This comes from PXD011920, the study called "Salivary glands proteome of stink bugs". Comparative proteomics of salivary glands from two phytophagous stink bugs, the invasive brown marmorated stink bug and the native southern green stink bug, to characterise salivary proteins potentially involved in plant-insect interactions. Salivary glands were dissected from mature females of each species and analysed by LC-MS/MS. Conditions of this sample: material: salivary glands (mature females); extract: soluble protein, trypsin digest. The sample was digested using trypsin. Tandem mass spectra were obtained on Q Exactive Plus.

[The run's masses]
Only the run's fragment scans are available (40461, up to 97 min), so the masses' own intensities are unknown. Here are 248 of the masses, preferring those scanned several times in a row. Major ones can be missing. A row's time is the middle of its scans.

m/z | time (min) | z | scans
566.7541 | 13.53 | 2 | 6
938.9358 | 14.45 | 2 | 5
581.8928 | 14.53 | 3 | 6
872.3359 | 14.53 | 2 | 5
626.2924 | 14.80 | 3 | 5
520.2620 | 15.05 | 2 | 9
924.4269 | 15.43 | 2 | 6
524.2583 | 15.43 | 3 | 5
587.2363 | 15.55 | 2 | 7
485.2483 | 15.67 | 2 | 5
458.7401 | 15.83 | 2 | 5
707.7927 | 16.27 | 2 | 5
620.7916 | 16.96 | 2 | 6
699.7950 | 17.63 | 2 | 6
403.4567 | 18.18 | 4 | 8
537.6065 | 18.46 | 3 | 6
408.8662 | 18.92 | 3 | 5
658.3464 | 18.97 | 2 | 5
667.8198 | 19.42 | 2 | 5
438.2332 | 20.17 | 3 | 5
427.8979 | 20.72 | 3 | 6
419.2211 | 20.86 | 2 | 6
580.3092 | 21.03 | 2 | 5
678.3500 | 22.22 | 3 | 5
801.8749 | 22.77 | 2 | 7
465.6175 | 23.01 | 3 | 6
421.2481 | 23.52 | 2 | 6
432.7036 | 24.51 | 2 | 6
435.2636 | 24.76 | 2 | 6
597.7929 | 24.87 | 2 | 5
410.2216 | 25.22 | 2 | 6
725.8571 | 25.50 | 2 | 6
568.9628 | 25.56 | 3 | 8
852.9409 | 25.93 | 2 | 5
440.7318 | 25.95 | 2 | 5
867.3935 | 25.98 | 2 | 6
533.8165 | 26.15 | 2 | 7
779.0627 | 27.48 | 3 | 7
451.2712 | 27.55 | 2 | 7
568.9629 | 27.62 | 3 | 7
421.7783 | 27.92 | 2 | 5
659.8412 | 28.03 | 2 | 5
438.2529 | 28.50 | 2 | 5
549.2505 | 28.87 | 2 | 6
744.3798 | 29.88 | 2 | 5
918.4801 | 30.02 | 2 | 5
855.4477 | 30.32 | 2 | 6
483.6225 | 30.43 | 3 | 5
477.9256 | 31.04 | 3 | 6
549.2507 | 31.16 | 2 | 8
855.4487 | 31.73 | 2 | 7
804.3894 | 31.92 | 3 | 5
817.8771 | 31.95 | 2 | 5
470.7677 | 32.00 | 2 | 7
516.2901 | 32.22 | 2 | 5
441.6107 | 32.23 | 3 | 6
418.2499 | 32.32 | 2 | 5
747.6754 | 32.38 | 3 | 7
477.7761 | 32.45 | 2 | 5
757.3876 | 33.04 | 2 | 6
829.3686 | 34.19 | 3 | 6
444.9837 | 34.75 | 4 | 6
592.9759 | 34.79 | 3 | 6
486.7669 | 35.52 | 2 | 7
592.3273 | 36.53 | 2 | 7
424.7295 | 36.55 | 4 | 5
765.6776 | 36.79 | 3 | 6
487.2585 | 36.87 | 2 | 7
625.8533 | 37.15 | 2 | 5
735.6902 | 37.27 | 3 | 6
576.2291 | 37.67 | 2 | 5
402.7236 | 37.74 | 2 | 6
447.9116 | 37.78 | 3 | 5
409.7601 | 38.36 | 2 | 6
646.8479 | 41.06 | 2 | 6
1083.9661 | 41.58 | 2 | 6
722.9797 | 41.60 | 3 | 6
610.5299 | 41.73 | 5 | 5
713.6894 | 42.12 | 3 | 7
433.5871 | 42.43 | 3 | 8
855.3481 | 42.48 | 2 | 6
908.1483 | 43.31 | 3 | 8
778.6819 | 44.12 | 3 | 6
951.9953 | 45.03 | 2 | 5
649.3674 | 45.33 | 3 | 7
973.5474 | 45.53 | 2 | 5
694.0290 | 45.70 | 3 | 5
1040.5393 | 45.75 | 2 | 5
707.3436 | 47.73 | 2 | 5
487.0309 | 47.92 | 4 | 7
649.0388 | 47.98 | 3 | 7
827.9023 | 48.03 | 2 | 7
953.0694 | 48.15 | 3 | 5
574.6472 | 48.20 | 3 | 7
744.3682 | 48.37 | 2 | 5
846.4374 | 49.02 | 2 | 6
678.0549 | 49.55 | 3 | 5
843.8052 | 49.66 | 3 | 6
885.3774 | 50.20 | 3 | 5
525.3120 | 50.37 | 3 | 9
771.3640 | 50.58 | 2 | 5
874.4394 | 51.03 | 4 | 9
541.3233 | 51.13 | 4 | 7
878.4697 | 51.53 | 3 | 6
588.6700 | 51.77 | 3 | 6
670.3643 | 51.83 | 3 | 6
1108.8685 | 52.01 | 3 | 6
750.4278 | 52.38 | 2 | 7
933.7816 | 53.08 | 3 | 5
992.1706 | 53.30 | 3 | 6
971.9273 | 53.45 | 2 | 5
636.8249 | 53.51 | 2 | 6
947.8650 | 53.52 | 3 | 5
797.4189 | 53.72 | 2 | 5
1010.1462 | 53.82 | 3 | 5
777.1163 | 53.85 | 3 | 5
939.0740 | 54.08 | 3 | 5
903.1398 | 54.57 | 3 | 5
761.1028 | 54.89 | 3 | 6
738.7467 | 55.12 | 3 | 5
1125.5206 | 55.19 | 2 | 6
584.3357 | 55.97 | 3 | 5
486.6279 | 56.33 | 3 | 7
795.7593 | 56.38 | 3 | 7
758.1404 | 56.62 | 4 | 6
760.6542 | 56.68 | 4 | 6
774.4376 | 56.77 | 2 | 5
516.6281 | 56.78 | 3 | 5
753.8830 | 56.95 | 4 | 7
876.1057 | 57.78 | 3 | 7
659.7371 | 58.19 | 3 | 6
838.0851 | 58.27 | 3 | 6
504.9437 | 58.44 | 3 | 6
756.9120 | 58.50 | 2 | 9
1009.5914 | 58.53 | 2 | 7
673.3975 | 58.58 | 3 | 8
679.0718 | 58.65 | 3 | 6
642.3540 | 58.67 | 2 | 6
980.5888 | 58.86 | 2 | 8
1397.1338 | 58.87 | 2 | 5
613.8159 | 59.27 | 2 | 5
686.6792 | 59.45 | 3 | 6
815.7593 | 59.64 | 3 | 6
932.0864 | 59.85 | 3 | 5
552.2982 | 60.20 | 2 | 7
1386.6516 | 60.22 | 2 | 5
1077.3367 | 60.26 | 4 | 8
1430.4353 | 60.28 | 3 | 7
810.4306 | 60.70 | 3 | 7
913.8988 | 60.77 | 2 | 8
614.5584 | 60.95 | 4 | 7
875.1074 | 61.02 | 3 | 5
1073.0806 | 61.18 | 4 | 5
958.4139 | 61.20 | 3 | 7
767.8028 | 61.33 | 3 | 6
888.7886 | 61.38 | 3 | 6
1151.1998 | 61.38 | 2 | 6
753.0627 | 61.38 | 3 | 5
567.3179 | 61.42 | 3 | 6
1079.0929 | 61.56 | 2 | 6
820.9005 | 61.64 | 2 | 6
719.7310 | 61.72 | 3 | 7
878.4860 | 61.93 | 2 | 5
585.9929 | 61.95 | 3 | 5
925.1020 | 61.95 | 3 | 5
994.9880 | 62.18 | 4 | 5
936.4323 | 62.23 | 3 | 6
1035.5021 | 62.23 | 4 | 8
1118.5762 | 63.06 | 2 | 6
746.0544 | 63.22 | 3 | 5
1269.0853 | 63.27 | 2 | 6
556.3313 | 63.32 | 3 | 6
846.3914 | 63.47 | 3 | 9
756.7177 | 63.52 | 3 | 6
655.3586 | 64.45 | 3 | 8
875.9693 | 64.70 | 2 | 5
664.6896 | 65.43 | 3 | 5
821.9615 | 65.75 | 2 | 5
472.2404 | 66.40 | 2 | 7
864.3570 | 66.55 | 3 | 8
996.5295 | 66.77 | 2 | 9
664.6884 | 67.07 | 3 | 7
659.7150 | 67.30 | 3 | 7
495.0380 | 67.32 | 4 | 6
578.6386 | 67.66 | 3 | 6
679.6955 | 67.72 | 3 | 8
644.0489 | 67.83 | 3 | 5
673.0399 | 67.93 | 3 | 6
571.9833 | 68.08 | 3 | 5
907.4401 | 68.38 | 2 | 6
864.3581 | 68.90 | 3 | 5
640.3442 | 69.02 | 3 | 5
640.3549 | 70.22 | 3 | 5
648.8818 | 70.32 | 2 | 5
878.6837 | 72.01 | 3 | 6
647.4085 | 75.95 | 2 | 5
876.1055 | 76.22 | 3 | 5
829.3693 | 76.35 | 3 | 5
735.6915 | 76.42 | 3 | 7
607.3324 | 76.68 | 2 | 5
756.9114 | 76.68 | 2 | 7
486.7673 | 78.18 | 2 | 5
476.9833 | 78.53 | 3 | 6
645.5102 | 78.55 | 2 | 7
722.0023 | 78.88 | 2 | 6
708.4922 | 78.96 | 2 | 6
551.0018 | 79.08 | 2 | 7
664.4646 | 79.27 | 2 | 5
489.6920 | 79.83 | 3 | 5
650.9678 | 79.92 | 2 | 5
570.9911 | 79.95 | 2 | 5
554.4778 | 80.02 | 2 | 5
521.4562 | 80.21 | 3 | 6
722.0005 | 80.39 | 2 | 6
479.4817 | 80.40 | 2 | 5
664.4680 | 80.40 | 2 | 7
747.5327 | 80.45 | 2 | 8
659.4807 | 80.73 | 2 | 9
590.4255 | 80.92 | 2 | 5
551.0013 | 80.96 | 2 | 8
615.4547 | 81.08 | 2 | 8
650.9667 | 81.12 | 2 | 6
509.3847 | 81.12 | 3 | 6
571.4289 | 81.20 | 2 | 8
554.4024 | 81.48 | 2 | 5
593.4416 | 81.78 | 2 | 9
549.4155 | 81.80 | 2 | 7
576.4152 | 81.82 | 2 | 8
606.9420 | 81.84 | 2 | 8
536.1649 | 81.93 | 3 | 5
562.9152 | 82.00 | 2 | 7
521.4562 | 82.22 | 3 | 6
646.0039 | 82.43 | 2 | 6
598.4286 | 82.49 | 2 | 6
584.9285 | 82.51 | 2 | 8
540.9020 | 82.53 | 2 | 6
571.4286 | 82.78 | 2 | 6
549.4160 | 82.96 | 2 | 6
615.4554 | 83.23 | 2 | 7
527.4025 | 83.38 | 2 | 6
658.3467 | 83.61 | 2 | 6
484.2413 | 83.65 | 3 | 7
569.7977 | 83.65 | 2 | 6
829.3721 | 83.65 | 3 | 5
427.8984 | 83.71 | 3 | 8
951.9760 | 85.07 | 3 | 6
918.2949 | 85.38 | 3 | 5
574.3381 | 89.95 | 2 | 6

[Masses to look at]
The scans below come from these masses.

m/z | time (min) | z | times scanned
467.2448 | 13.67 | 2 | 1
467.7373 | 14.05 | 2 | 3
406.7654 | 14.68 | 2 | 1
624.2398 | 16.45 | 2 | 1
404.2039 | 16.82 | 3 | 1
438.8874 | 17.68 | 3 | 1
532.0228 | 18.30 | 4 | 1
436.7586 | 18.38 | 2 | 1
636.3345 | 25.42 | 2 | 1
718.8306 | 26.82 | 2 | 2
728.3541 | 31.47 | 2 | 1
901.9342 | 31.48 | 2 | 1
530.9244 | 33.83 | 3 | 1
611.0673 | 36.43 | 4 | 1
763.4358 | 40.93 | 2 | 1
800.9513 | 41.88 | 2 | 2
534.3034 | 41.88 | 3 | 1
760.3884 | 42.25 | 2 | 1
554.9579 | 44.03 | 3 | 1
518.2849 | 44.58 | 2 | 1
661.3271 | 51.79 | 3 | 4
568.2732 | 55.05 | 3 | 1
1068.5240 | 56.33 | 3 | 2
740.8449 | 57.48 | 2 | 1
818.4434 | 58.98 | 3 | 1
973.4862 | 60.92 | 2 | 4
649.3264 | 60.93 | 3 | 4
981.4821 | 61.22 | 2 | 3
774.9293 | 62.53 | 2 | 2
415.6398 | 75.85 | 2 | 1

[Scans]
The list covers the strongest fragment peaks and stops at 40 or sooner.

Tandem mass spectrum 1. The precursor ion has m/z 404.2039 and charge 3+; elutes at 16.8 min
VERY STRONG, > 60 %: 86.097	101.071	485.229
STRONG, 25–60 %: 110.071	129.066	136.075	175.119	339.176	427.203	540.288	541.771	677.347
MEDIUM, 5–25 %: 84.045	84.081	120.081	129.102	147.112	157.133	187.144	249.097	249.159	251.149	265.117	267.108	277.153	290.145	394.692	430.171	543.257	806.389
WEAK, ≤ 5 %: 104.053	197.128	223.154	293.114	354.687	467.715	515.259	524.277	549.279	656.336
Matched peaks: 175.119 -> y1 +R, 290.145 -> y2 +D, 427.203 -> y3 +H, 540.288 -> y4 +L, 677.347 -> y5 +H, 339.176 -> y5^2, 806.389 -> y6 +E, 485.229 -> y7^2 +Y, 541.771 -> y8^2 +L, 129.066 -> b2 +GA, 394.692 -> y6-18^2, 101.071 -> a2, 223.154 -> int. HL-28, 249.097 -> int. EH-18, 249.159 -> int. LY-28, 251.149 -> int. HL, 265.117 -> int. YE-28, 267.108 -> int. EH, 277.153 -> int. LY, 293.114 -> int. YE, 430.171 -> int. YEH, 543.257 -> int. LYEH, 84.045 -> imm E-18, 86.097 -> imm L/I, 110.071 -> imm H, 136.075 -> imm Y
Assignment: GALYEHLHDR
Est. probability: 0.99

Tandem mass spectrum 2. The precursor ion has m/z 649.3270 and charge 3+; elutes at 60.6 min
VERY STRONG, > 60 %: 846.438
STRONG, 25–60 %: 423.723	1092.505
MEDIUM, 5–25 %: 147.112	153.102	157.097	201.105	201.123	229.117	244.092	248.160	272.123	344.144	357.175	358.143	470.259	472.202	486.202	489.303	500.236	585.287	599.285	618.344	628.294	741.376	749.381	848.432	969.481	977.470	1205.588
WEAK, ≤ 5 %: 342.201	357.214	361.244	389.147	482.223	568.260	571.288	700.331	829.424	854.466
Matched peaks: 147.112 -> y1 +K, 248.160 -> y2 +T, 361.244 -> y3 +L, 489.303 -> y4 +Q, 618.344 -> y5 +E, 749.381 -> y6 +M, 846.438 -> y7 +P, 423.723 -> y7^2, 977.470 -> y8 +M, 1092.505 -> y9 +D, 1205.588 -> y10 +L, 157.097 -> b2 +GV, 272.123 -> b3 +D, 500.236 -> b5 +LD, 628.294 -> b6 +Q, 741.376 -> b7 +L, 854.466 -> b8 +L, 969.481 -> b9 +D, 482.223 -> b5-18, 201.123 -> int. DL-28, 229.117 -> int. DL, 244.092 -> int. DQ, 342.201 -> int. LLD, 344.144 -> int. DLD, 357.175 -> int. LDQ, 358.143 -> int. PME, 389.147 -> int. MEQ, 470.259 -> int. LDQL, 472.202 -> int. DLDQ, 486.202 -> int. PMEQ, 599.285 -> int. PMEQL, 700.331 -> int. PMEQLT
Assignment: GVDLDQLLDMPMEQLTK
Est. probability: 0.99

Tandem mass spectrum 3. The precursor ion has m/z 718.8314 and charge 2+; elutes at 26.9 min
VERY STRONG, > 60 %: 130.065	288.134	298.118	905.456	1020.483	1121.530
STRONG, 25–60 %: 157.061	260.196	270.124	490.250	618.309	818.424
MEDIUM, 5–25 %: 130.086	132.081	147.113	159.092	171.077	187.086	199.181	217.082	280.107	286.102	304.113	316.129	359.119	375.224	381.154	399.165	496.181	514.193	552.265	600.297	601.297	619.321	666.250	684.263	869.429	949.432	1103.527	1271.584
Matched peaks: 147.113 -> y1 +K, 260.196 -> y2 +I, 375.224 -> y3 +D, 490.250 -> y4 +D, 618.309 -> y5 +Q, 818.424 -> y7 +TV, 905.456 -> y8 +S, 1020.483 -> y9 +D, 1121.530 -> y10 +T, 316.129 -> b2 +EW, 130.086 -> y1-17, 600.297 -> y5-18, 1103.527 -> y10-18, 552.265 -> y10-18^2, 298.118 -> b2-18, 399.165 -> b3-18, 514.193 -> b4-18, 288.134 -> a2, 217.082 -> int. TD, 286.102 -> int. TDS-18, 304.113 -> int. TDS, 359.119 -> int. QDD, 159.092 -> imm W
Assignment: EWTDSTVQDDIK
Est. probability: 0.99

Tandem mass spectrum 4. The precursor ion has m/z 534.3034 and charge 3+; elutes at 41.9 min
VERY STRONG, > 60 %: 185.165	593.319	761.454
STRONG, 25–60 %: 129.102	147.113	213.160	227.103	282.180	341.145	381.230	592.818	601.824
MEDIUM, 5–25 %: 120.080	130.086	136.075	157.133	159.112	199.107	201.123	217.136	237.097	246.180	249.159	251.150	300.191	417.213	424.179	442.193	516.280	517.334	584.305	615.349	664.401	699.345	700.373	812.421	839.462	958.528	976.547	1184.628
Matched peaks: 147.113 -> y1 +K, 246.180 -> y2 +V, 517.334 -> y5 +TAV, 664.401 -> y6 +F, 761.454 -> y7 +P, 381.230 -> y7^2, 976.547 -> y9 +NT, 601.824 -> y11^2 +PE, 213.160 -> b2 +VL, 300.191 -> b3 +S, 129.102 -> y1-18, 130.086 -> y1-17, 958.528 -> y9-18, 1184.628 -> y11-18, 592.818 -> y11-18^2, 282.180 -> b3-18, 185.165 -> a2, 199.107 -> int. TP, 201.123 -> int. LS, 227.103 -> int. PE, 341.145 -> int. PEN, 417.213 -> int. PFTA, 442.193 -> int. PENT, 516.280 -> int. PFTAV, 615.349 -> int. PFTAVV, 120.080 -> imm F, 593.319 -> y11-18^2 iso1
Assignment: VLSVPENTPFTAVVK
Est. probability: 0.99

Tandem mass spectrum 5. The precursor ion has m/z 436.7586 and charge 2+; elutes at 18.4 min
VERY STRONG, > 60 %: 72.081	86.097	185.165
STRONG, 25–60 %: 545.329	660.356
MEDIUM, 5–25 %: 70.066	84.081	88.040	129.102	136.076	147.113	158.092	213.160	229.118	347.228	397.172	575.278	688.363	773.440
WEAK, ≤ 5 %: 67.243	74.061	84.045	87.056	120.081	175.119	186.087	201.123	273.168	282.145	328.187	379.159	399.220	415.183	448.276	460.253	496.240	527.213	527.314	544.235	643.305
Matched peaks: 147.113 -> y1 +K, 347.228 -> y3 +TV, 448.276 -> y4 +T, 545.329 -> y5 +P, 273.168 -> y5^2, 660.356 -> y6 +D, 773.440 -> y7 +L, 213.160 -> b2 +VL, 328.187 -> b3 +D, 129.102 -> y1-18, 527.314 -> y5-18, 185.165 -> a2, 201.123 -> int. TV, 229.118 -> int. LD, 415.183 -> int. DPTT, 70.066 -> imm P, 72.081 -> imm V, 74.061 -> imm T, 84.081 -> imm K-17, 86.097 -> imm L/I, 88.040 -> imm D
Assignment: VLDPTTVK
Est. probability: 0.99

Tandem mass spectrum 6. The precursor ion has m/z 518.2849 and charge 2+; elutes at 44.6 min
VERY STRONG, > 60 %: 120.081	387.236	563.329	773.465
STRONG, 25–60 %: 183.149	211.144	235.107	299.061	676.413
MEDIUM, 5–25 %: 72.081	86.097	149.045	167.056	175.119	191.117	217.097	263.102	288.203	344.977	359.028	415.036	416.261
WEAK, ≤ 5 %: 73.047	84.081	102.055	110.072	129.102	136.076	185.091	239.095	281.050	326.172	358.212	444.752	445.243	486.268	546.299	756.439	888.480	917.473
Matched peaks: 175.119 -> y1 +R, 288.203 -> y2 +L, 416.261 -> y3 +Q, 563.329 -> y4 +F, 676.413 -> y5 +L, 773.465 -> y6 +P, 387.236 -> y6^2, 444.752 -> y7^2 +D, 263.102 -> b2 +FD, 546.299 -> y4-17, 756.439 -> y6-17, 235.107 -> a2, 183.149 -> int. PL-28, 211.144 -> int. PL, 326.172 -> int. DPL, 358.212 -> int. PLF, 486.268 -> int. PLFQ, 86.097 -> imm L/I, 120.081 -> imm F
Assignment: FDPLFQLR
Est. probability: 0.99

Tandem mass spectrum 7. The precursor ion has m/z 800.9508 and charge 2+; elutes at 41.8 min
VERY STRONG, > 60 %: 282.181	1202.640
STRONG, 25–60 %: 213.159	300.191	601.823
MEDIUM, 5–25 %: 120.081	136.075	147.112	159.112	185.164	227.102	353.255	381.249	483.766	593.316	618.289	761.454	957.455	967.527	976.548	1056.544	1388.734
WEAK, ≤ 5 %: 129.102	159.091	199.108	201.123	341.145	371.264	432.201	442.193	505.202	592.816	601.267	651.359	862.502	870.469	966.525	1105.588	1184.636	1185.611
The same neutral mass as scan 4, at another charge and at about the same time. The peaks in common include scan 4's b2, b3, y1, y7, y9 and y11^2.
Matched peaks: 147.112 -> y1 +K, 761.454 -> y7, 862.502 -> y8 +T, 976.548 -> y9 +N, 1105.588 -> y10 +E, 1202.640 -> y11 +P, 601.823 -> y11^2, 651.359 -> y12^2 +V, 1388.734 -> y13 +S, 213.159 -> b2 +VL, 300.191 -> b3 +S, 1185.611 -> b11, 129.102 -> y1-18, 1184.636 -> y11-18, 592.816 -> y11-18^2, 593.316 -> y11-17^2, 282.181 -> b3-18, 381.249 -> b4-18, 185.164 -> a2, 199.108 -> int. TP, 201.123 -> int. LS, 227.102 -> int. PE, 341.145 -> int. PEN, 442.193 -> int. PENT, 120.081 -> imm F
Assignment: VLSVPENTPFTAVVK
Est. probability: 0.99

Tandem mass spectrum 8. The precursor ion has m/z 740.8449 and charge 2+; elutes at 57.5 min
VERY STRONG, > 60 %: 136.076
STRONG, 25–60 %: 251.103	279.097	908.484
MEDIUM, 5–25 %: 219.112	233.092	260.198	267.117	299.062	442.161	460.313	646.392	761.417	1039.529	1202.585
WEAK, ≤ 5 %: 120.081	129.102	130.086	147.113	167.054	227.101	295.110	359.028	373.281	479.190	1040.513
Matched peaks: 147.113 -> y1 +K, 260.198 -> y2 +L, 373.281 -> y3 +L, 460.313 -> y4 +S, 646.392 -> y5 +W, 761.417 -> y6 +D, 908.484 -> y7 +F, 1039.529 -> y8 +M, 1202.585 -> y9 +Y, 279.097 -> b2 +YD, 442.161 -> b3 +Y, 129.102 -> y1-18, 130.086 -> y1-17, 251.103 -> a2, 267.117 -> int. YM-28, 295.110 -> int. YM, 120.081 -> imm F, 136.076 -> imm Y
Assignment: YDYMFDWSLLK
Est. probability: 0.99

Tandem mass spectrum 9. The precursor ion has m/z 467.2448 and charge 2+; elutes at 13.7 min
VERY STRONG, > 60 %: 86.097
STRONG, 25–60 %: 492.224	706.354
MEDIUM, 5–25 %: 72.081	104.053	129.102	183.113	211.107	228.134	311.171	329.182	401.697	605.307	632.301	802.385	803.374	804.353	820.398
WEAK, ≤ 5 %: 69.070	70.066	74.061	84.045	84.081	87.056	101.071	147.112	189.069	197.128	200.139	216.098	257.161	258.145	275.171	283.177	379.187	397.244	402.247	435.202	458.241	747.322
Matched peaks: 147.112 -> y1 +K, 275.171 -> y2 +Q, 435.202 -> y3 +C[Carbamidomethyl], 492.224 -> y4 +G, 605.307 -> y5 +L, 706.354 -> y6 +T, 820.398 -> y7 +N, 228.134 -> b2 +IN, 329.182 -> b3 +T, 129.102 -> y1-18, 257.161 -> y2-18, 258.145 -> y2-17, 802.385 -> y7-18, 803.374 -> y7-17, 401.697 -> y7-18^2, 211.107 -> b2-17, 311.171 -> b3-18, 200.139 -> a2, 458.241 -> parent-18^2, 216.098 -> int. NT, 74.061 -> imm T, 84.045 -> imm Q-17, 84.081 -> imm K-17, 86.097 -> imm L/I, 87.056 -> imm N, 101.071 -> imm Q
Assignment: INTLGC[Carbamidomethyl]QK
Est. probability: 0.99

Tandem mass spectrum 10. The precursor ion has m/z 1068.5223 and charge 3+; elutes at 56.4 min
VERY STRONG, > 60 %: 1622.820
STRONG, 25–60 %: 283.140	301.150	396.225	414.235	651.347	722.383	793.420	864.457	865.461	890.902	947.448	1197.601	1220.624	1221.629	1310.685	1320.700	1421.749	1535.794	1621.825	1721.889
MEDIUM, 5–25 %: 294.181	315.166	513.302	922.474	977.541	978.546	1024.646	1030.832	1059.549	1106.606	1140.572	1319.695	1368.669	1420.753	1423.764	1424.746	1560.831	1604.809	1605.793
Matched peaks: 922.474 -> y8, 1140.572 -> y10 +AF, 1197.601 -> y11 +G, 1310.685 -> y12 +I, 1423.764 -> y13 +I, 1560.831 -> y14 +H, 1368.669 -> y26^2, 1030.832 -> y29^3 +PEQ, 890.902 -> b17^2, 947.448 -> b18^2 +I, 315.166 -> int. SVQ
Assignment: LPEQGSSGAQEEETTVHIIGAFFSVQSAQR
Est. probability: 0.60

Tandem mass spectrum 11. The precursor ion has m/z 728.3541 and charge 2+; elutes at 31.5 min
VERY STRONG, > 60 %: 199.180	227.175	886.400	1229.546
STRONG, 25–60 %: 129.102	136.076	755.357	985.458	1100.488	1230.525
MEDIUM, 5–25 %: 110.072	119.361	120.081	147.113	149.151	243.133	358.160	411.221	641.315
Matched peaks: 147.113 -> y1 +K, 411.221 -> y3 +TY, 641.315 -> y5 +TE, 755.357 -> y6 +N, 886.400 -> y7 +M, 985.458 -> y8 +V, 1100.488 -> y9 +D, 1229.546 -> y10 +E, 227.175 -> b2 +IL, 129.102 -> y1-18, 199.180 -> a2, 243.133 -> int. LE, 358.160 -> int. LED, 136.076 -> imm Y
Assignment: ILEDVMNTETYK
Est. probability: 0.99

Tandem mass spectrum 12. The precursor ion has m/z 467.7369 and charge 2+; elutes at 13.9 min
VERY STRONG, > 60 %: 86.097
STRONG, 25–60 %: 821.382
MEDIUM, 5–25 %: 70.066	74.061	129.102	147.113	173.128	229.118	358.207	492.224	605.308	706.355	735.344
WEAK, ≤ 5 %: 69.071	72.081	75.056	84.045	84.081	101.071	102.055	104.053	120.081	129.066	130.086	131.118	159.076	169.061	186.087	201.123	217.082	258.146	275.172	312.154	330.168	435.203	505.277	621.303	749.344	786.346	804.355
Relative to scan 9, the neutral mass is about 0.98 Da heavier. Recurring here: scan 9's y1, y2, y3, y4, y5 and y6. Shifted by that mass: scan 9's b2 to 229.118, b3 to 330.168, y7 to 821.382.
Matched peaks: 147.113 -> y1 +K, 275.172 -> y2 +Q, 435.203 -> y3 +C[Carbamidomethyl], 492.224 -> y4 +G, 605.308 -> y5 +L, 706.355 -> y6 +T, 821.382 -> y7 +N[Deamidated], 229.118 -> b2 +IN[Deamidated], 330.168 -> b3 +T, 129.102 -> y1-18, 130.086 -> y1-17, 258.146 -> y2-17, 804.355 -> y7-17, 312.154 -> b3-18, 201.123 -> a2, 217.082 -> int. N[Deamidated]T, 74.061 -> imm T, 84.045 -> imm Q-17, 84.081 -> imm K-17, 86.097 -> imm L/I, 101.071 -> imm Q
Assignment: IN[Deamidated]TLGC[Carbamidomethyl]QK
Est. probability: 0.99

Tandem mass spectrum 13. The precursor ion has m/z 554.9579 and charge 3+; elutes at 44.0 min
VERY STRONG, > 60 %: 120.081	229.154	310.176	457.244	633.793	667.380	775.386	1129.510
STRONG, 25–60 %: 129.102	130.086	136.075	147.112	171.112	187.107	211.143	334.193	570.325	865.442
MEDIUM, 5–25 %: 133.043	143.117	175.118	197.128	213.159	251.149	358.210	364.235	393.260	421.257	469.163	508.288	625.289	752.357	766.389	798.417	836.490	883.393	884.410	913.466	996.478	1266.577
Matched peaks: 147.112 -> y1 +K, 310.176 -> y2 +Y, 457.244 -> y3 +F, 570.325 -> y4 +L, 667.380 -> y5 +P, 334.193 -> y5^2, 798.417 -> y6 +M, 1129.510 -> y9 +SED, 1266.577 -> y10 +H, 633.793 -> y10^2, 775.386 -> y13^2 +GLI, 171.112 -> b2 +LG, 865.442 -> b8, 996.478 -> b9 +M, 129.102 -> y1-18, 130.086 -> y1-17, 766.389 -> y13-18^2, 143.117 -> a2, 211.143 -> int. PL, 251.149 -> int. IH, 358.210 -> int. PLF, 364.235 -> int. LIH, 421.257 -> int. GLIH, 469.163 -> int. HSED, 120.081 -> imm F, 136.075 -> imm Y
Assignment: LGLIHSEDMPLFYK
Est. probability: 0.99

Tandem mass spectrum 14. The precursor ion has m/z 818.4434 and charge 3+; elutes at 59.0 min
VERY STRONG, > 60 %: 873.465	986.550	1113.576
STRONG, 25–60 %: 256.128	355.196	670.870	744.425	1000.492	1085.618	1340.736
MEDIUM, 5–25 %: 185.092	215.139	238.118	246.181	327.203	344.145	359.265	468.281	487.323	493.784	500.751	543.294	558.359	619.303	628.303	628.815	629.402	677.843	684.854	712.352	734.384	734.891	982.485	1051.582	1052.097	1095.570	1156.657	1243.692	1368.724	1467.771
Matched peaks: 246.181 -> y2 +VK, 359.265 -> y3 +L, 487.323 -> y4 +Q, 558.359 -> y5 +A, 629.402 -> y6 +A, 744.425 -> y7 +D, 873.465 -> y8 +E, 986.550 -> y9 +L, 1085.618 -> y10 +V, 1156.657 -> y11 +A, 1243.692 -> y12 +S, 1340.736 -> y13 +P, 670.870 -> y13^2, 1000.492 -> b9, 500.751 -> b9^2, 1113.576 -> b10 +I, 684.854 -> b13^2 +PSA, 1467.771 -> b14 +V, 734.384 -> b14^2, 982.485 -> b9-18, 1095.570 -> b10-18, 185.092 -> int. PS, 215.139 -> int. TI, 238.118 -> int. PSA-18, 256.128 -> int. PSA, 344.145 -> int. IDD, 355.196 -> int. PSAV, 468.281 -> int. PSAVL, 734.891 -> b14^2 iso1
Assignment: LKEGQTIDDIPSAVLEDAAQLVK
Est. probability: 0.99

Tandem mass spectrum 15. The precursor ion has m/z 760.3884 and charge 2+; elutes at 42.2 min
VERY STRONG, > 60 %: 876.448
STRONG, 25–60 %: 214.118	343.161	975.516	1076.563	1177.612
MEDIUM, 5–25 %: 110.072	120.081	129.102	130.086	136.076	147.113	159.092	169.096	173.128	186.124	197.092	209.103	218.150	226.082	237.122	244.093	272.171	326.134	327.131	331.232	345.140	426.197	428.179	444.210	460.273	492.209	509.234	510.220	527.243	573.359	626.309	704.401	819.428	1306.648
Matched peaks: 147.113 -> y1 +K, 218.150 -> y2 +A, 331.232 -> y3 +L, 460.273 -> y4 +E, 573.359 -> y5 +L, 704.401 -> y6 +M, 819.428 -> y7 +D, 876.448 -> y8 +G, 975.516 -> y9 +V, 1076.563 -> y10 +T, 1177.612 -> y11 +T, 1306.648 -> y12 +E, 214.118 -> b2 +VN, 343.161 -> b3 +E, 444.210 -> b4 +T, 129.102 -> y1-18, 130.086 -> y1-17, 197.092 -> b2-17, 326.134 -> b3-17, 426.197 -> b4-18, 527.243 -> b5-18, 626.309 -> b6-18, 186.124 -> a2, 226.082 -> int. NE-18, 244.093 -> int. NE, 327.131 -> int. NET-18, 345.140 -> int. NET
Assignment: VNETTVGDMLELAK
Est. probability: 0.99

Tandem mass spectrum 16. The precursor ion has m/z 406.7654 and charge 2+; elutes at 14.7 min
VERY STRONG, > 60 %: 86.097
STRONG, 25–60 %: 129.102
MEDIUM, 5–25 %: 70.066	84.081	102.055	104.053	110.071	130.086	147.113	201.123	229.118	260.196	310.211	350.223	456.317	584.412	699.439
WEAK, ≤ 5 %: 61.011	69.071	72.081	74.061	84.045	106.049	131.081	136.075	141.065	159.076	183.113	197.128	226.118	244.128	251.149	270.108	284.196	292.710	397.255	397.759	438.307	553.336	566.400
Matched peaks: 147.113 -> y1 +K, 260.196 -> y2 +L, 456.317 -> y4 +PV, 584.412 -> y5 +K, 292.710 -> y5^2, 699.439 -> y6 +D, 350.223 -> y6^2, 229.118 -> b2 +ID, 553.336 -> b5 +KPV, 129.102 -> y1-18, 130.086 -> y1-17, 438.307 -> y4-18, 284.196 -> y5-17^2, 201.123 -> a2, 397.759 -> parent-18^2, 197.128 -> int. PV, 244.128 -> int. DK, 310.211 -> int. PVL, 70.066 -> imm P, 72.081 -> imm V, 84.081 -> imm K-17, 86.097 -> imm L/I
Assignment: IDKPVLK
Est. probability: 0.95

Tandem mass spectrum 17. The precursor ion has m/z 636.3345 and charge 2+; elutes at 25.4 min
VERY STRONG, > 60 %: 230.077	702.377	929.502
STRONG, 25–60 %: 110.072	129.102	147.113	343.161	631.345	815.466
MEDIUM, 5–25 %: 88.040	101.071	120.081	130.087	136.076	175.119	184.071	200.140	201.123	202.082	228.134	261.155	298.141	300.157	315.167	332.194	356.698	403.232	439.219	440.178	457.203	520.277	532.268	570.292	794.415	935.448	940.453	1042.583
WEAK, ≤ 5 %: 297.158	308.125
Matched peaks: 147.113 -> y1 +K, 261.155 -> y2 +N, 332.194 -> y3 +A, 403.232 -> y4 +A, 532.268 -> y5 +E, 631.345 -> y6 +V, 702.377 -> y7 +A, 815.466 -> y8 +I, 929.502 -> y9 +N, 1042.583 -> y10 +I, 230.077 -> b2 +ND, 343.161 -> b3 +I, 457.203 -> b4 +N, 570.292 -> b5 +I, 129.102 -> y1-18, 130.087 -> y1-17, 440.178 -> b4-17, 202.082 -> a2, 315.167 -> a3, 200.140 -> int. IN-28, 228.134 -> int. IN, 300.157 -> int. AVE, 88.040 -> imm D
Assignment: NDINIAVEAANK
Est. probability: 0.99

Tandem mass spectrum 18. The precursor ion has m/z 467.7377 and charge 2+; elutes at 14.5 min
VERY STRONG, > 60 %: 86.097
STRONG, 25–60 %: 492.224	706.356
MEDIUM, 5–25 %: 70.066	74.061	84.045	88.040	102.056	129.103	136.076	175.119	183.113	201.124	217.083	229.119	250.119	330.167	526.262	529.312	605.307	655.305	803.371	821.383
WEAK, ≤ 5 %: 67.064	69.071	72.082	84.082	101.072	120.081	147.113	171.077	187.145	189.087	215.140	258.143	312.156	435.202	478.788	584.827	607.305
Same precursor as scan 12. The peaks in common include that scan's b2, b3, y1, y3, y4, y5, y6 and y7.
Matched peaks: 147.113 -> y1 +K, 435.202 -> y3 +C[Carbamidomethyl]Q, 492.224 -> y4 +G, 605.307 -> y5 +L, 706.356 -> y6 +T, 821.383 -> y7 +N[Deamidated], 229.119 -> b2 +IN[Deamidated], 330.167 -> b3 +T, 129.103 -> y1-18, 258.143 -> y2-17, 803.371 -> y7-18, 312.156 -> b3-18, 201.124 -> a2, 187.145 -> int. TL-28, 189.087 -> int. N[Deamidated]T-28, 215.140 -> int. TL, 217.083 -> int. N[Deamidated]T, 74.061 -> imm T, 84.045 -> imm Q-17, 84.082 -> imm K-17, 86.097 -> imm L/I, 101.072 -> imm Q
Assignment: IN[Deamidated]TLGC[Carbamidomethyl]QK
Est. probability: 0.99

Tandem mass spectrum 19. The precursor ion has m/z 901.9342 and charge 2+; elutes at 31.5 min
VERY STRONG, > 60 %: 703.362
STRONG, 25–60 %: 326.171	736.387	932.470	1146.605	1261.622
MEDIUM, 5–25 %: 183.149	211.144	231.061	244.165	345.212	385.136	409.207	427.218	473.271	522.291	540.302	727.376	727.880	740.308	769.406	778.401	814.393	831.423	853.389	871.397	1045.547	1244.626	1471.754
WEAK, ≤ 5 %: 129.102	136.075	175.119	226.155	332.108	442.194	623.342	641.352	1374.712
Matched peaks: 244.165 -> y2 +PK, 345.212 -> y3 +T, 703.362 -> y7, 831.423 -> y8 +Q, 932.470 -> y9 +T, 1045.547 -> y10 +L, 1146.605 -> y11 +T, 1261.622 -> y12 +D, 1374.712 -> y13 +L, 1471.754 -> y14 +P, 736.387 -> y14^2, 231.061 -> b2 +DD, 332.108 -> b3 +T, 871.397 -> b8, 129.102 -> y1-18, 226.155 -> y2-18, 814.393 -> y8-17, 727.376 -> y14-18^2, 727.880 -> y14-17^2, 778.401 -> y15-17^2, 740.308 -> b7-18, 853.389 -> b8-18, 183.149 -> int. PL-28, 211.144 -> int. PL, 326.171 -> int. PLD, 427.218 -> int. DTPL, 540.302 -> int. PLDTL, 641.352 -> int. PLDTLT
Assignment: DDTPLDTLTQPSSSTPK
Est. probability: 0.99

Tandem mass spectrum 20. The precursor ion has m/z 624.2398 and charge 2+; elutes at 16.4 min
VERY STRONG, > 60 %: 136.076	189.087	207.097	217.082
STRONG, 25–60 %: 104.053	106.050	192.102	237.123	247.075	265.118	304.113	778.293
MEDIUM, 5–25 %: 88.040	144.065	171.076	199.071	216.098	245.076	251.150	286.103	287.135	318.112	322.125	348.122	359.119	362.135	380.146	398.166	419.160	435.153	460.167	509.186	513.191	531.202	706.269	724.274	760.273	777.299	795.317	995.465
Matched peaks: 106.050 -> y1 +S, 207.097 -> y2 +T, 322.125 -> y3 +D, 265.118 -> b2 +YT, 380.146 -> b3 +D, 509.186 -> b4 +E, 724.274 -> b6 +NT, 795.317 -> b7 +A, 88.040 -> y1-18, 189.087 -> y2-18, 304.113 -> y3-18, 435.153 -> y4-18, 362.135 -> b3-18, 706.269 -> b6-18, 777.299 -> b7-18, 778.293 -> b7-17, 237.123 -> a2, 199.071 -> int. TD-18, 216.098 -> int. NT, 217.082 -> int. TD, 245.076 -> int. DE, 247.075 -> int. MD, 287.135 -> int. NTA, 318.112 -> int. AMD, 348.122 -> int. MDT, 359.119 -> int. DEN, 419.160 -> int. TAMD, 460.167 -> int. TDEN, 104.053 -> imm M, 136.076 -> imm Y
Assignment: YTDENTAMDTS
Est. probability: 0.99

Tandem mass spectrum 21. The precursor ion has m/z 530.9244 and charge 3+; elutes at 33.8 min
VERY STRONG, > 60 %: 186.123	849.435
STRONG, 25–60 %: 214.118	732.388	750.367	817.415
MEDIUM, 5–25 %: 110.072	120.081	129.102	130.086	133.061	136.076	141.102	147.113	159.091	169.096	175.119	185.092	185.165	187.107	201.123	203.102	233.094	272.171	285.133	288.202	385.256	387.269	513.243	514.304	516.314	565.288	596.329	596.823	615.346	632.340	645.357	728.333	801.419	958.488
Matched peaks: 175.119 -> y1 +R, 387.269 -> y3 +LV, 516.314 -> y4 +E, 645.357 -> y5 +E, 732.388 -> y6 +S, 285.133 -> b2 +FH, 513.243 -> b4 +DL, 728.333 -> b6 +TN, 110.072 -> imm H, 120.081 -> imm F
Assignment: FHDLTNMSEELVR
Est. probability: 0.99

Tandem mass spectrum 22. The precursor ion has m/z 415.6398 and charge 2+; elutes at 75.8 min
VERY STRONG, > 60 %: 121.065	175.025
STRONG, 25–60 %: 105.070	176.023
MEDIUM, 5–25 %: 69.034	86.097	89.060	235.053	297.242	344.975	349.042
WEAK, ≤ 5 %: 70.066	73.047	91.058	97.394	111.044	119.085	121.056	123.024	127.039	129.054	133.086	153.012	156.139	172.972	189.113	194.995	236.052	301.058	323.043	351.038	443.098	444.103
Matched peaks: none made
Assignment: no reliable match

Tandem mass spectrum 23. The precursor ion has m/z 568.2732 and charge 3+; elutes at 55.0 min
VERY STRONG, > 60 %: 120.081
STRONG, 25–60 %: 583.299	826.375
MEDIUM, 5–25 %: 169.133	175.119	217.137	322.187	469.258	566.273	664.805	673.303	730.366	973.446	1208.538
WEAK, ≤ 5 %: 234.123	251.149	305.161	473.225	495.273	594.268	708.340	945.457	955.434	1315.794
Matched peaks: 175.119 -> y1 +R, 322.187 -> y2 +F, 469.258 -> y3 +F, 583.299 -> y4 +N, 730.366 -> y5 +F, 1208.538 -> y9, 673.303 -> y10^2 +H, 495.273 -> b4, 826.375 -> b7 +SED, 973.446 -> b8 +F, 305.161 -> y2-17, 566.273 -> y4-17, 955.434 -> b8-18, 217.137 -> a2, 251.149 -> int. LH, 120.081 -> imm F
Assignment: IMLHSEDFFNFFR
Est. probability: 0.99

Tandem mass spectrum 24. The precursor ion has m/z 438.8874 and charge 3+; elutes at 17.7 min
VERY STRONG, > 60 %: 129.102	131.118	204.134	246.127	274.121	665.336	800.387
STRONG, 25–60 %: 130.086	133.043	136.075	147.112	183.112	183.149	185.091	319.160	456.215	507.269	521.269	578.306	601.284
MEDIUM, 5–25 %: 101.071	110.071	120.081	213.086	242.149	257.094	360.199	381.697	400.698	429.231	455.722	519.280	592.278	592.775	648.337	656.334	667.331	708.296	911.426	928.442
Matched peaks: 147.112 -> y1 +K, 204.134 -> y2 +G, 319.160 -> y3 +N[Deamidated], 519.280 -> y5 +SI, 656.334 -> y6 +H, 800.387 -> y8 +GS, 400.698 -> y8^2, 928.442 -> y9 +Q, 521.269 -> y10^2 +L, 601.284 -> y11^2 +C[Carbamidomethyl], 274.121 -> b2 +IC[Carbamidomethyl], 129.102 -> y1-18, 130.086 -> y1-17, 911.426 -> y9-17, 455.722 -> y9-18^2, 456.215 -> y9-17^2, 592.278 -> y11-18^2, 592.775 -> y11-17^2, 246.127 -> a2, 242.149 -> int. LQ, 101.071 -> imm Q, 110.071 -> imm H, 133.043 -> imm C(cam)
Assignment: IC[Carbamidomethyl]LQGSHSIN[Deamidated]GK
Est. probability: 0.99

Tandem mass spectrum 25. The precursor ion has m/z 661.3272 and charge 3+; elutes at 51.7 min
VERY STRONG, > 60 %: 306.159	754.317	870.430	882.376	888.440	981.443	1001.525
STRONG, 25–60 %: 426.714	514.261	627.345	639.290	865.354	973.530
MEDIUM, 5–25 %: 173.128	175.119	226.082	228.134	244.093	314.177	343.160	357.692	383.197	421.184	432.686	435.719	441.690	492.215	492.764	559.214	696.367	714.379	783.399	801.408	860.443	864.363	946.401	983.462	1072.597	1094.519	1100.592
Matched peaks: 175.119 -> y1 +R, 306.159 -> y2 +M, 421.184 -> y3 +D, 639.290 -> y5 +FA, 754.317 -> y6 +D, 882.376 -> y7 +Q, 441.690 -> y7^2, 981.443 -> y8 +V, 1094.519 -> y9 +I, 514.261 -> b4, 627.345 -> b5 +L, 314.177 -> b5^2, 714.379 -> b6 +S, 357.692 -> b6^2, 801.408 -> b7 +S, 888.440 -> b8 +S, 1001.525 -> b9 +I, 1100.592 -> b10 +V, 864.363 -> y7-18, 865.354 -> y7-17, 432.686 -> y7-18^2, 696.367 -> b6-18, 783.399 -> b7-18, 870.430 -> b8-18, 435.719 -> b8-18^2, 860.443 -> a8, 973.530 -> a9, 1072.597 -> a10, 228.134 -> int. VQ, 244.093 -> int. QD, 343.160 -> int. VQD
Assignment: RLEDLSSSIVQDFADMR
Est. probability: 0.99

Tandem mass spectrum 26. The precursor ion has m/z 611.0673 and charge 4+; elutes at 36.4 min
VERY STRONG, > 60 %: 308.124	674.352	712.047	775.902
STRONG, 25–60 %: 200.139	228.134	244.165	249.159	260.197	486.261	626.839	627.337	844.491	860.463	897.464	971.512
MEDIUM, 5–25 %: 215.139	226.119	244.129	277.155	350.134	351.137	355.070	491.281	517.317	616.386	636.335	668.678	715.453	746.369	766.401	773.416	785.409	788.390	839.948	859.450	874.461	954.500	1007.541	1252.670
Matched peaks: none made
Assignment: unknown

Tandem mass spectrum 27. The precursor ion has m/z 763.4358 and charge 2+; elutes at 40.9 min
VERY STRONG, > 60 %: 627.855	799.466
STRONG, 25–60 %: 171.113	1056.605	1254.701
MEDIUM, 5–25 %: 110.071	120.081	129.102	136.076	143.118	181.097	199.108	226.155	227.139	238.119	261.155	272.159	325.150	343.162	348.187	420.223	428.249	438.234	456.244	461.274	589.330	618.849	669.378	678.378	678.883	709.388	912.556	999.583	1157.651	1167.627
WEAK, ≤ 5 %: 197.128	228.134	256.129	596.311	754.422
Matched peaks: 261.155 -> y3 +GGK, 348.187 -> y4 +S, 461.274 -> y5 +L, 589.330 -> y7 +GA, 799.466 -> y9 +PL, 912.556 -> y10 +L, 999.583 -> y11 +S, 1056.605 -> y12 +G, 1157.651 -> y13 +T, 1254.701 -> y14 +P, 627.855 -> y14^2, 678.378 -> y15^2 +T, 171.113 -> b2 +GL, 272.159 -> b3 +T, 129.102 -> y1-18, 618.849 -> y14-18^2, 669.378 -> y15-18^2, 709.388 -> b8-18, 143.118 -> a2, 754.422 -> parent-18^2, 181.097 -> int. TP-18, 199.108 -> int. TP, 238.119 -> int. PTG-18, 256.129 -> int. PTG, 343.162 -> int. PTGS, 456.244 -> int. PTGSL, 678.883 -> y15^2 iso1
Assignment: GLTPTGSLPLGALSGGK
Est. probability: 0.99

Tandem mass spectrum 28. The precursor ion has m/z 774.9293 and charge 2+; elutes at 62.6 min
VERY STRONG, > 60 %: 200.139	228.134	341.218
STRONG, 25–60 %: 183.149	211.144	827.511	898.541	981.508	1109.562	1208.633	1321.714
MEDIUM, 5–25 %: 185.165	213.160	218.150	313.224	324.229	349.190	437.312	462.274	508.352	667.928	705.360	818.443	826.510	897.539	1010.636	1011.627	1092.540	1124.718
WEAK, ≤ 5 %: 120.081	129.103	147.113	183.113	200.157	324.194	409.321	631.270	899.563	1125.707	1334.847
Matched peaks: 147.113 -> y1 +K, 218.150 -> y2 +A, 349.190 -> y3 +M, 462.274 -> y4 +I, 705.360 -> y6 +NE, 818.443 -> y7 +L, 981.508 -> y8 +Y, 1109.562 -> y9 +Q, 1208.633 -> y10 +V, 1321.714 -> y11 +L, 228.134 -> b2 +NI, 341.218 -> b3 +L, 129.103 -> y1-18, 1092.540 -> y9-17, 324.194 -> b3-17, 200.139 -> a2, 313.224 -> a3, 185.165 -> int. LV-28, 213.160 -> int. LV
Assignment: NILVQYLNEIMAK
Est. probability: 0.99

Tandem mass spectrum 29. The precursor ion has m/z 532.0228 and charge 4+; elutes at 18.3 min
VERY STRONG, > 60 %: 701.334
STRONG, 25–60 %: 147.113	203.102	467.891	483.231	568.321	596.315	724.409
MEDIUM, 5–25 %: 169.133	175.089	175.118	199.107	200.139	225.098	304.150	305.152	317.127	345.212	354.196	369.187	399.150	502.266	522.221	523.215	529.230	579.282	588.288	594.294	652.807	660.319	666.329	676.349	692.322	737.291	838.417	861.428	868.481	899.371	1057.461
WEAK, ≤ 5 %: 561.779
Matched peaks: 147.113 -> y1 +K, 345.212 -> y3 +PT, 502.266 -> y8^2, 588.288 -> y10^2 +GD, 652.807 -> y11^2 +E, 701.334 -> y12^2 +P, 467.891 -> y12^3, 369.187 -> b3 +RPD, 483.231 -> b4 +N, 596.315 -> b5 +L, 724.409 -> b6 +K, 561.779 -> b10^2, 594.294 -> b15^3, 660.319 -> b17^3 +PT, 692.322 -> y12-18^2, 579.282 -> b5-17, 354.196 -> b6-17^2, 568.321 -> a5, 199.107 -> int. PT, 399.150 -> int. PEGD
Assignment: RPDNLKPEGDFERPEPTK
Est. probability: 0.99

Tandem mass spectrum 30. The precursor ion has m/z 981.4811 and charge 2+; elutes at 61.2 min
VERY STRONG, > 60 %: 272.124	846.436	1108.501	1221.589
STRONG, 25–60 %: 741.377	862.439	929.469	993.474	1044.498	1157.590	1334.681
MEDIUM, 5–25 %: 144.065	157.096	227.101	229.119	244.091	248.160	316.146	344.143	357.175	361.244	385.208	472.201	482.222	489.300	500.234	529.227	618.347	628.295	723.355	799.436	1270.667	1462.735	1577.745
Against scan 2, this peptide measures about 15.99 Da heavier. Shared peaks include that scan's b5, b6, b7, y2, y3, y4, y5 and y7. Moved by the same mass: that scan's y8 to 993.474, y9 to 1108.501, y10 to 1221.589.
Matched peaks: 248.160 -> y2 +TK, 361.244 -> y3 +L, 489.300 -> y4 +Q, 618.347 -> y5 +E, 846.436 -> y7 +PM, 993.474 -> y8 +M[Oxidation], 1108.501 -> y9 +D, 1221.589 -> y10 +L, 1334.681 -> y11 +L, 1462.735 -> y12 +Q, 1577.745 -> y13 +D, 157.096 -> b2 +GV, 272.124 -> b3 +D, 385.208 -> b4 +L, 500.234 -> b5 +D, 628.295 -> b6 +Q, 741.377 -> b7 +L, 929.469 -> y8-64, 1044.498 -> y9-64, 1157.590 -> y10-64, 1270.667 -> y11-64, 482.222 -> b5-18, 229.119 -> int. DL, 244.091 -> int. DQ, 344.143 -> int. DLD, 357.175 -> int. LDQ, 472.201 -> int. DLDQ
Assignment: GVDLDQLLDM[Oxidation]PMEQLTK
Est. probability: 0.65
Competing matches: GVDLDQLLDMPM[Oxidation]EQLTK [0.30]
Too few site-determining ions to place the modification firmly.

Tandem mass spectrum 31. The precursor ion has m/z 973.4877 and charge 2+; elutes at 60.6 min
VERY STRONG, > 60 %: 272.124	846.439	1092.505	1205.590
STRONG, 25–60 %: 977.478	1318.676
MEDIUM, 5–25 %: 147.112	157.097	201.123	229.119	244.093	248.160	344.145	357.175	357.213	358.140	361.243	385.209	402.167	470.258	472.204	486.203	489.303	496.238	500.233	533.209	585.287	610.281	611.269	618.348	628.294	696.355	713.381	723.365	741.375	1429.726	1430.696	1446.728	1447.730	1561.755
The same neutral mass as scan 2, in a different charge state and at about the same time. Recurring here: that scan's y2, y3, y4, y5, y7, y8, y9 and y10.
Matched peaks: 147.112 -> y1 +K, 248.160 -> y2 +T, 361.243 -> y3 +L, 489.303 -> y4 +Q, 618.348 -> y5 +E, 846.439 -> y7 +PM, 977.478 -> y8 +M, 1092.505 -> y9 +D, 1205.590 -> y10 +L, 1318.676 -> y11 +L, 1446.728 -> y12 +Q, 1561.755 -> y13 +D, 157.097 -> b2 +GV, 272.124 -> b3 +D, 385.209 -> b4 +L, 500.233 -> b5 +D, 628.294 -> b6 +Q, 741.375 -> b7 +L, 610.281 -> b6-18, 611.269 -> b6-17, 723.365 -> b7-18, 357.213 -> a4, 713.381 -> a7, 201.123 -> int. DL-28, 229.119 -> int. DL, 244.093 -> int. DQ, 344.145 -> int. DLD, 357.175 -> int. LDQ, 358.140 -> int. PME, 470.258 -> int. LDQL, 472.204 -> int. DLDQ, 486.203 -> int. PMEQ, 1447.730 -> y12 iso1
Assignment: GVDLDQLLDMPMEQLTK
Est. probability: 0.99

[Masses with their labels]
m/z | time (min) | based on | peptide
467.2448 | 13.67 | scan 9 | INTLGC[Carbamidomethyl]QK
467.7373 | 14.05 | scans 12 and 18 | IN[Deamidated]TLGC[Carbamidomethyl]QK
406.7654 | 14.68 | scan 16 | IDKPVLK
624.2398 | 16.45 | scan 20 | YTDENTAMDTS
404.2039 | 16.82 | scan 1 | GALYEHLHDR
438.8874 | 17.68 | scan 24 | IC[Carbamidomethyl]LQGSHSIN[Deamidated]GK
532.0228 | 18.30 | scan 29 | RPDNLKPEGDFERPEPTK
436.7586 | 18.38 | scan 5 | VLDPTTVK
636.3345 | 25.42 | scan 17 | NDINIAVEAANK
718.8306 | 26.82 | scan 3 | EWTDSTVQDDIK
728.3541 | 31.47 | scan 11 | ILEDVMNTETYK
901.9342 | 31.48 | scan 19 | DDTPLDTLTQPSSSTPK
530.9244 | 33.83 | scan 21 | FHDLTNMSEELVR
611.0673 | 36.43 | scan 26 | unknown
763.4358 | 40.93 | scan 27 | GLTPTGSLPLGALSGGK
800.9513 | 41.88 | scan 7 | VLSVPENTPFTAVVK
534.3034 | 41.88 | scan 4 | VLSVPENTPFTAVVK
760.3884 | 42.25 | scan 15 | VNETTVGDMLELAK
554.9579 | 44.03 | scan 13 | LGLIHSEDMPLFYK
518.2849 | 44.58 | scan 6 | FDPLFQLR
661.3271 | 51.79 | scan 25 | RLEDLSSSIVQDFADMR
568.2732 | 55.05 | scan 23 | IMLHSEDFFNFFR
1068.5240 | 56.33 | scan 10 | LPEQGSSGAQEEETTVHIIGAFFSVQSAQR (uncertain)
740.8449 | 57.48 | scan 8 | YDYMFDWSLLK
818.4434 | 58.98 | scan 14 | LKEGQTIDDIPSAVLEDAAQLVK
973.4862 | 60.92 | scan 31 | GVDLDQLLDMPMEQLTK
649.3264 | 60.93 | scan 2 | GVDLDQLLDMPMEQLTK
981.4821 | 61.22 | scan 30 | GVDLDQLLDM[Oxidation]PMEQLTK (site uncertain)
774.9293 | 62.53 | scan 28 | NILVQYLNEIMAK
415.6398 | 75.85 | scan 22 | unknown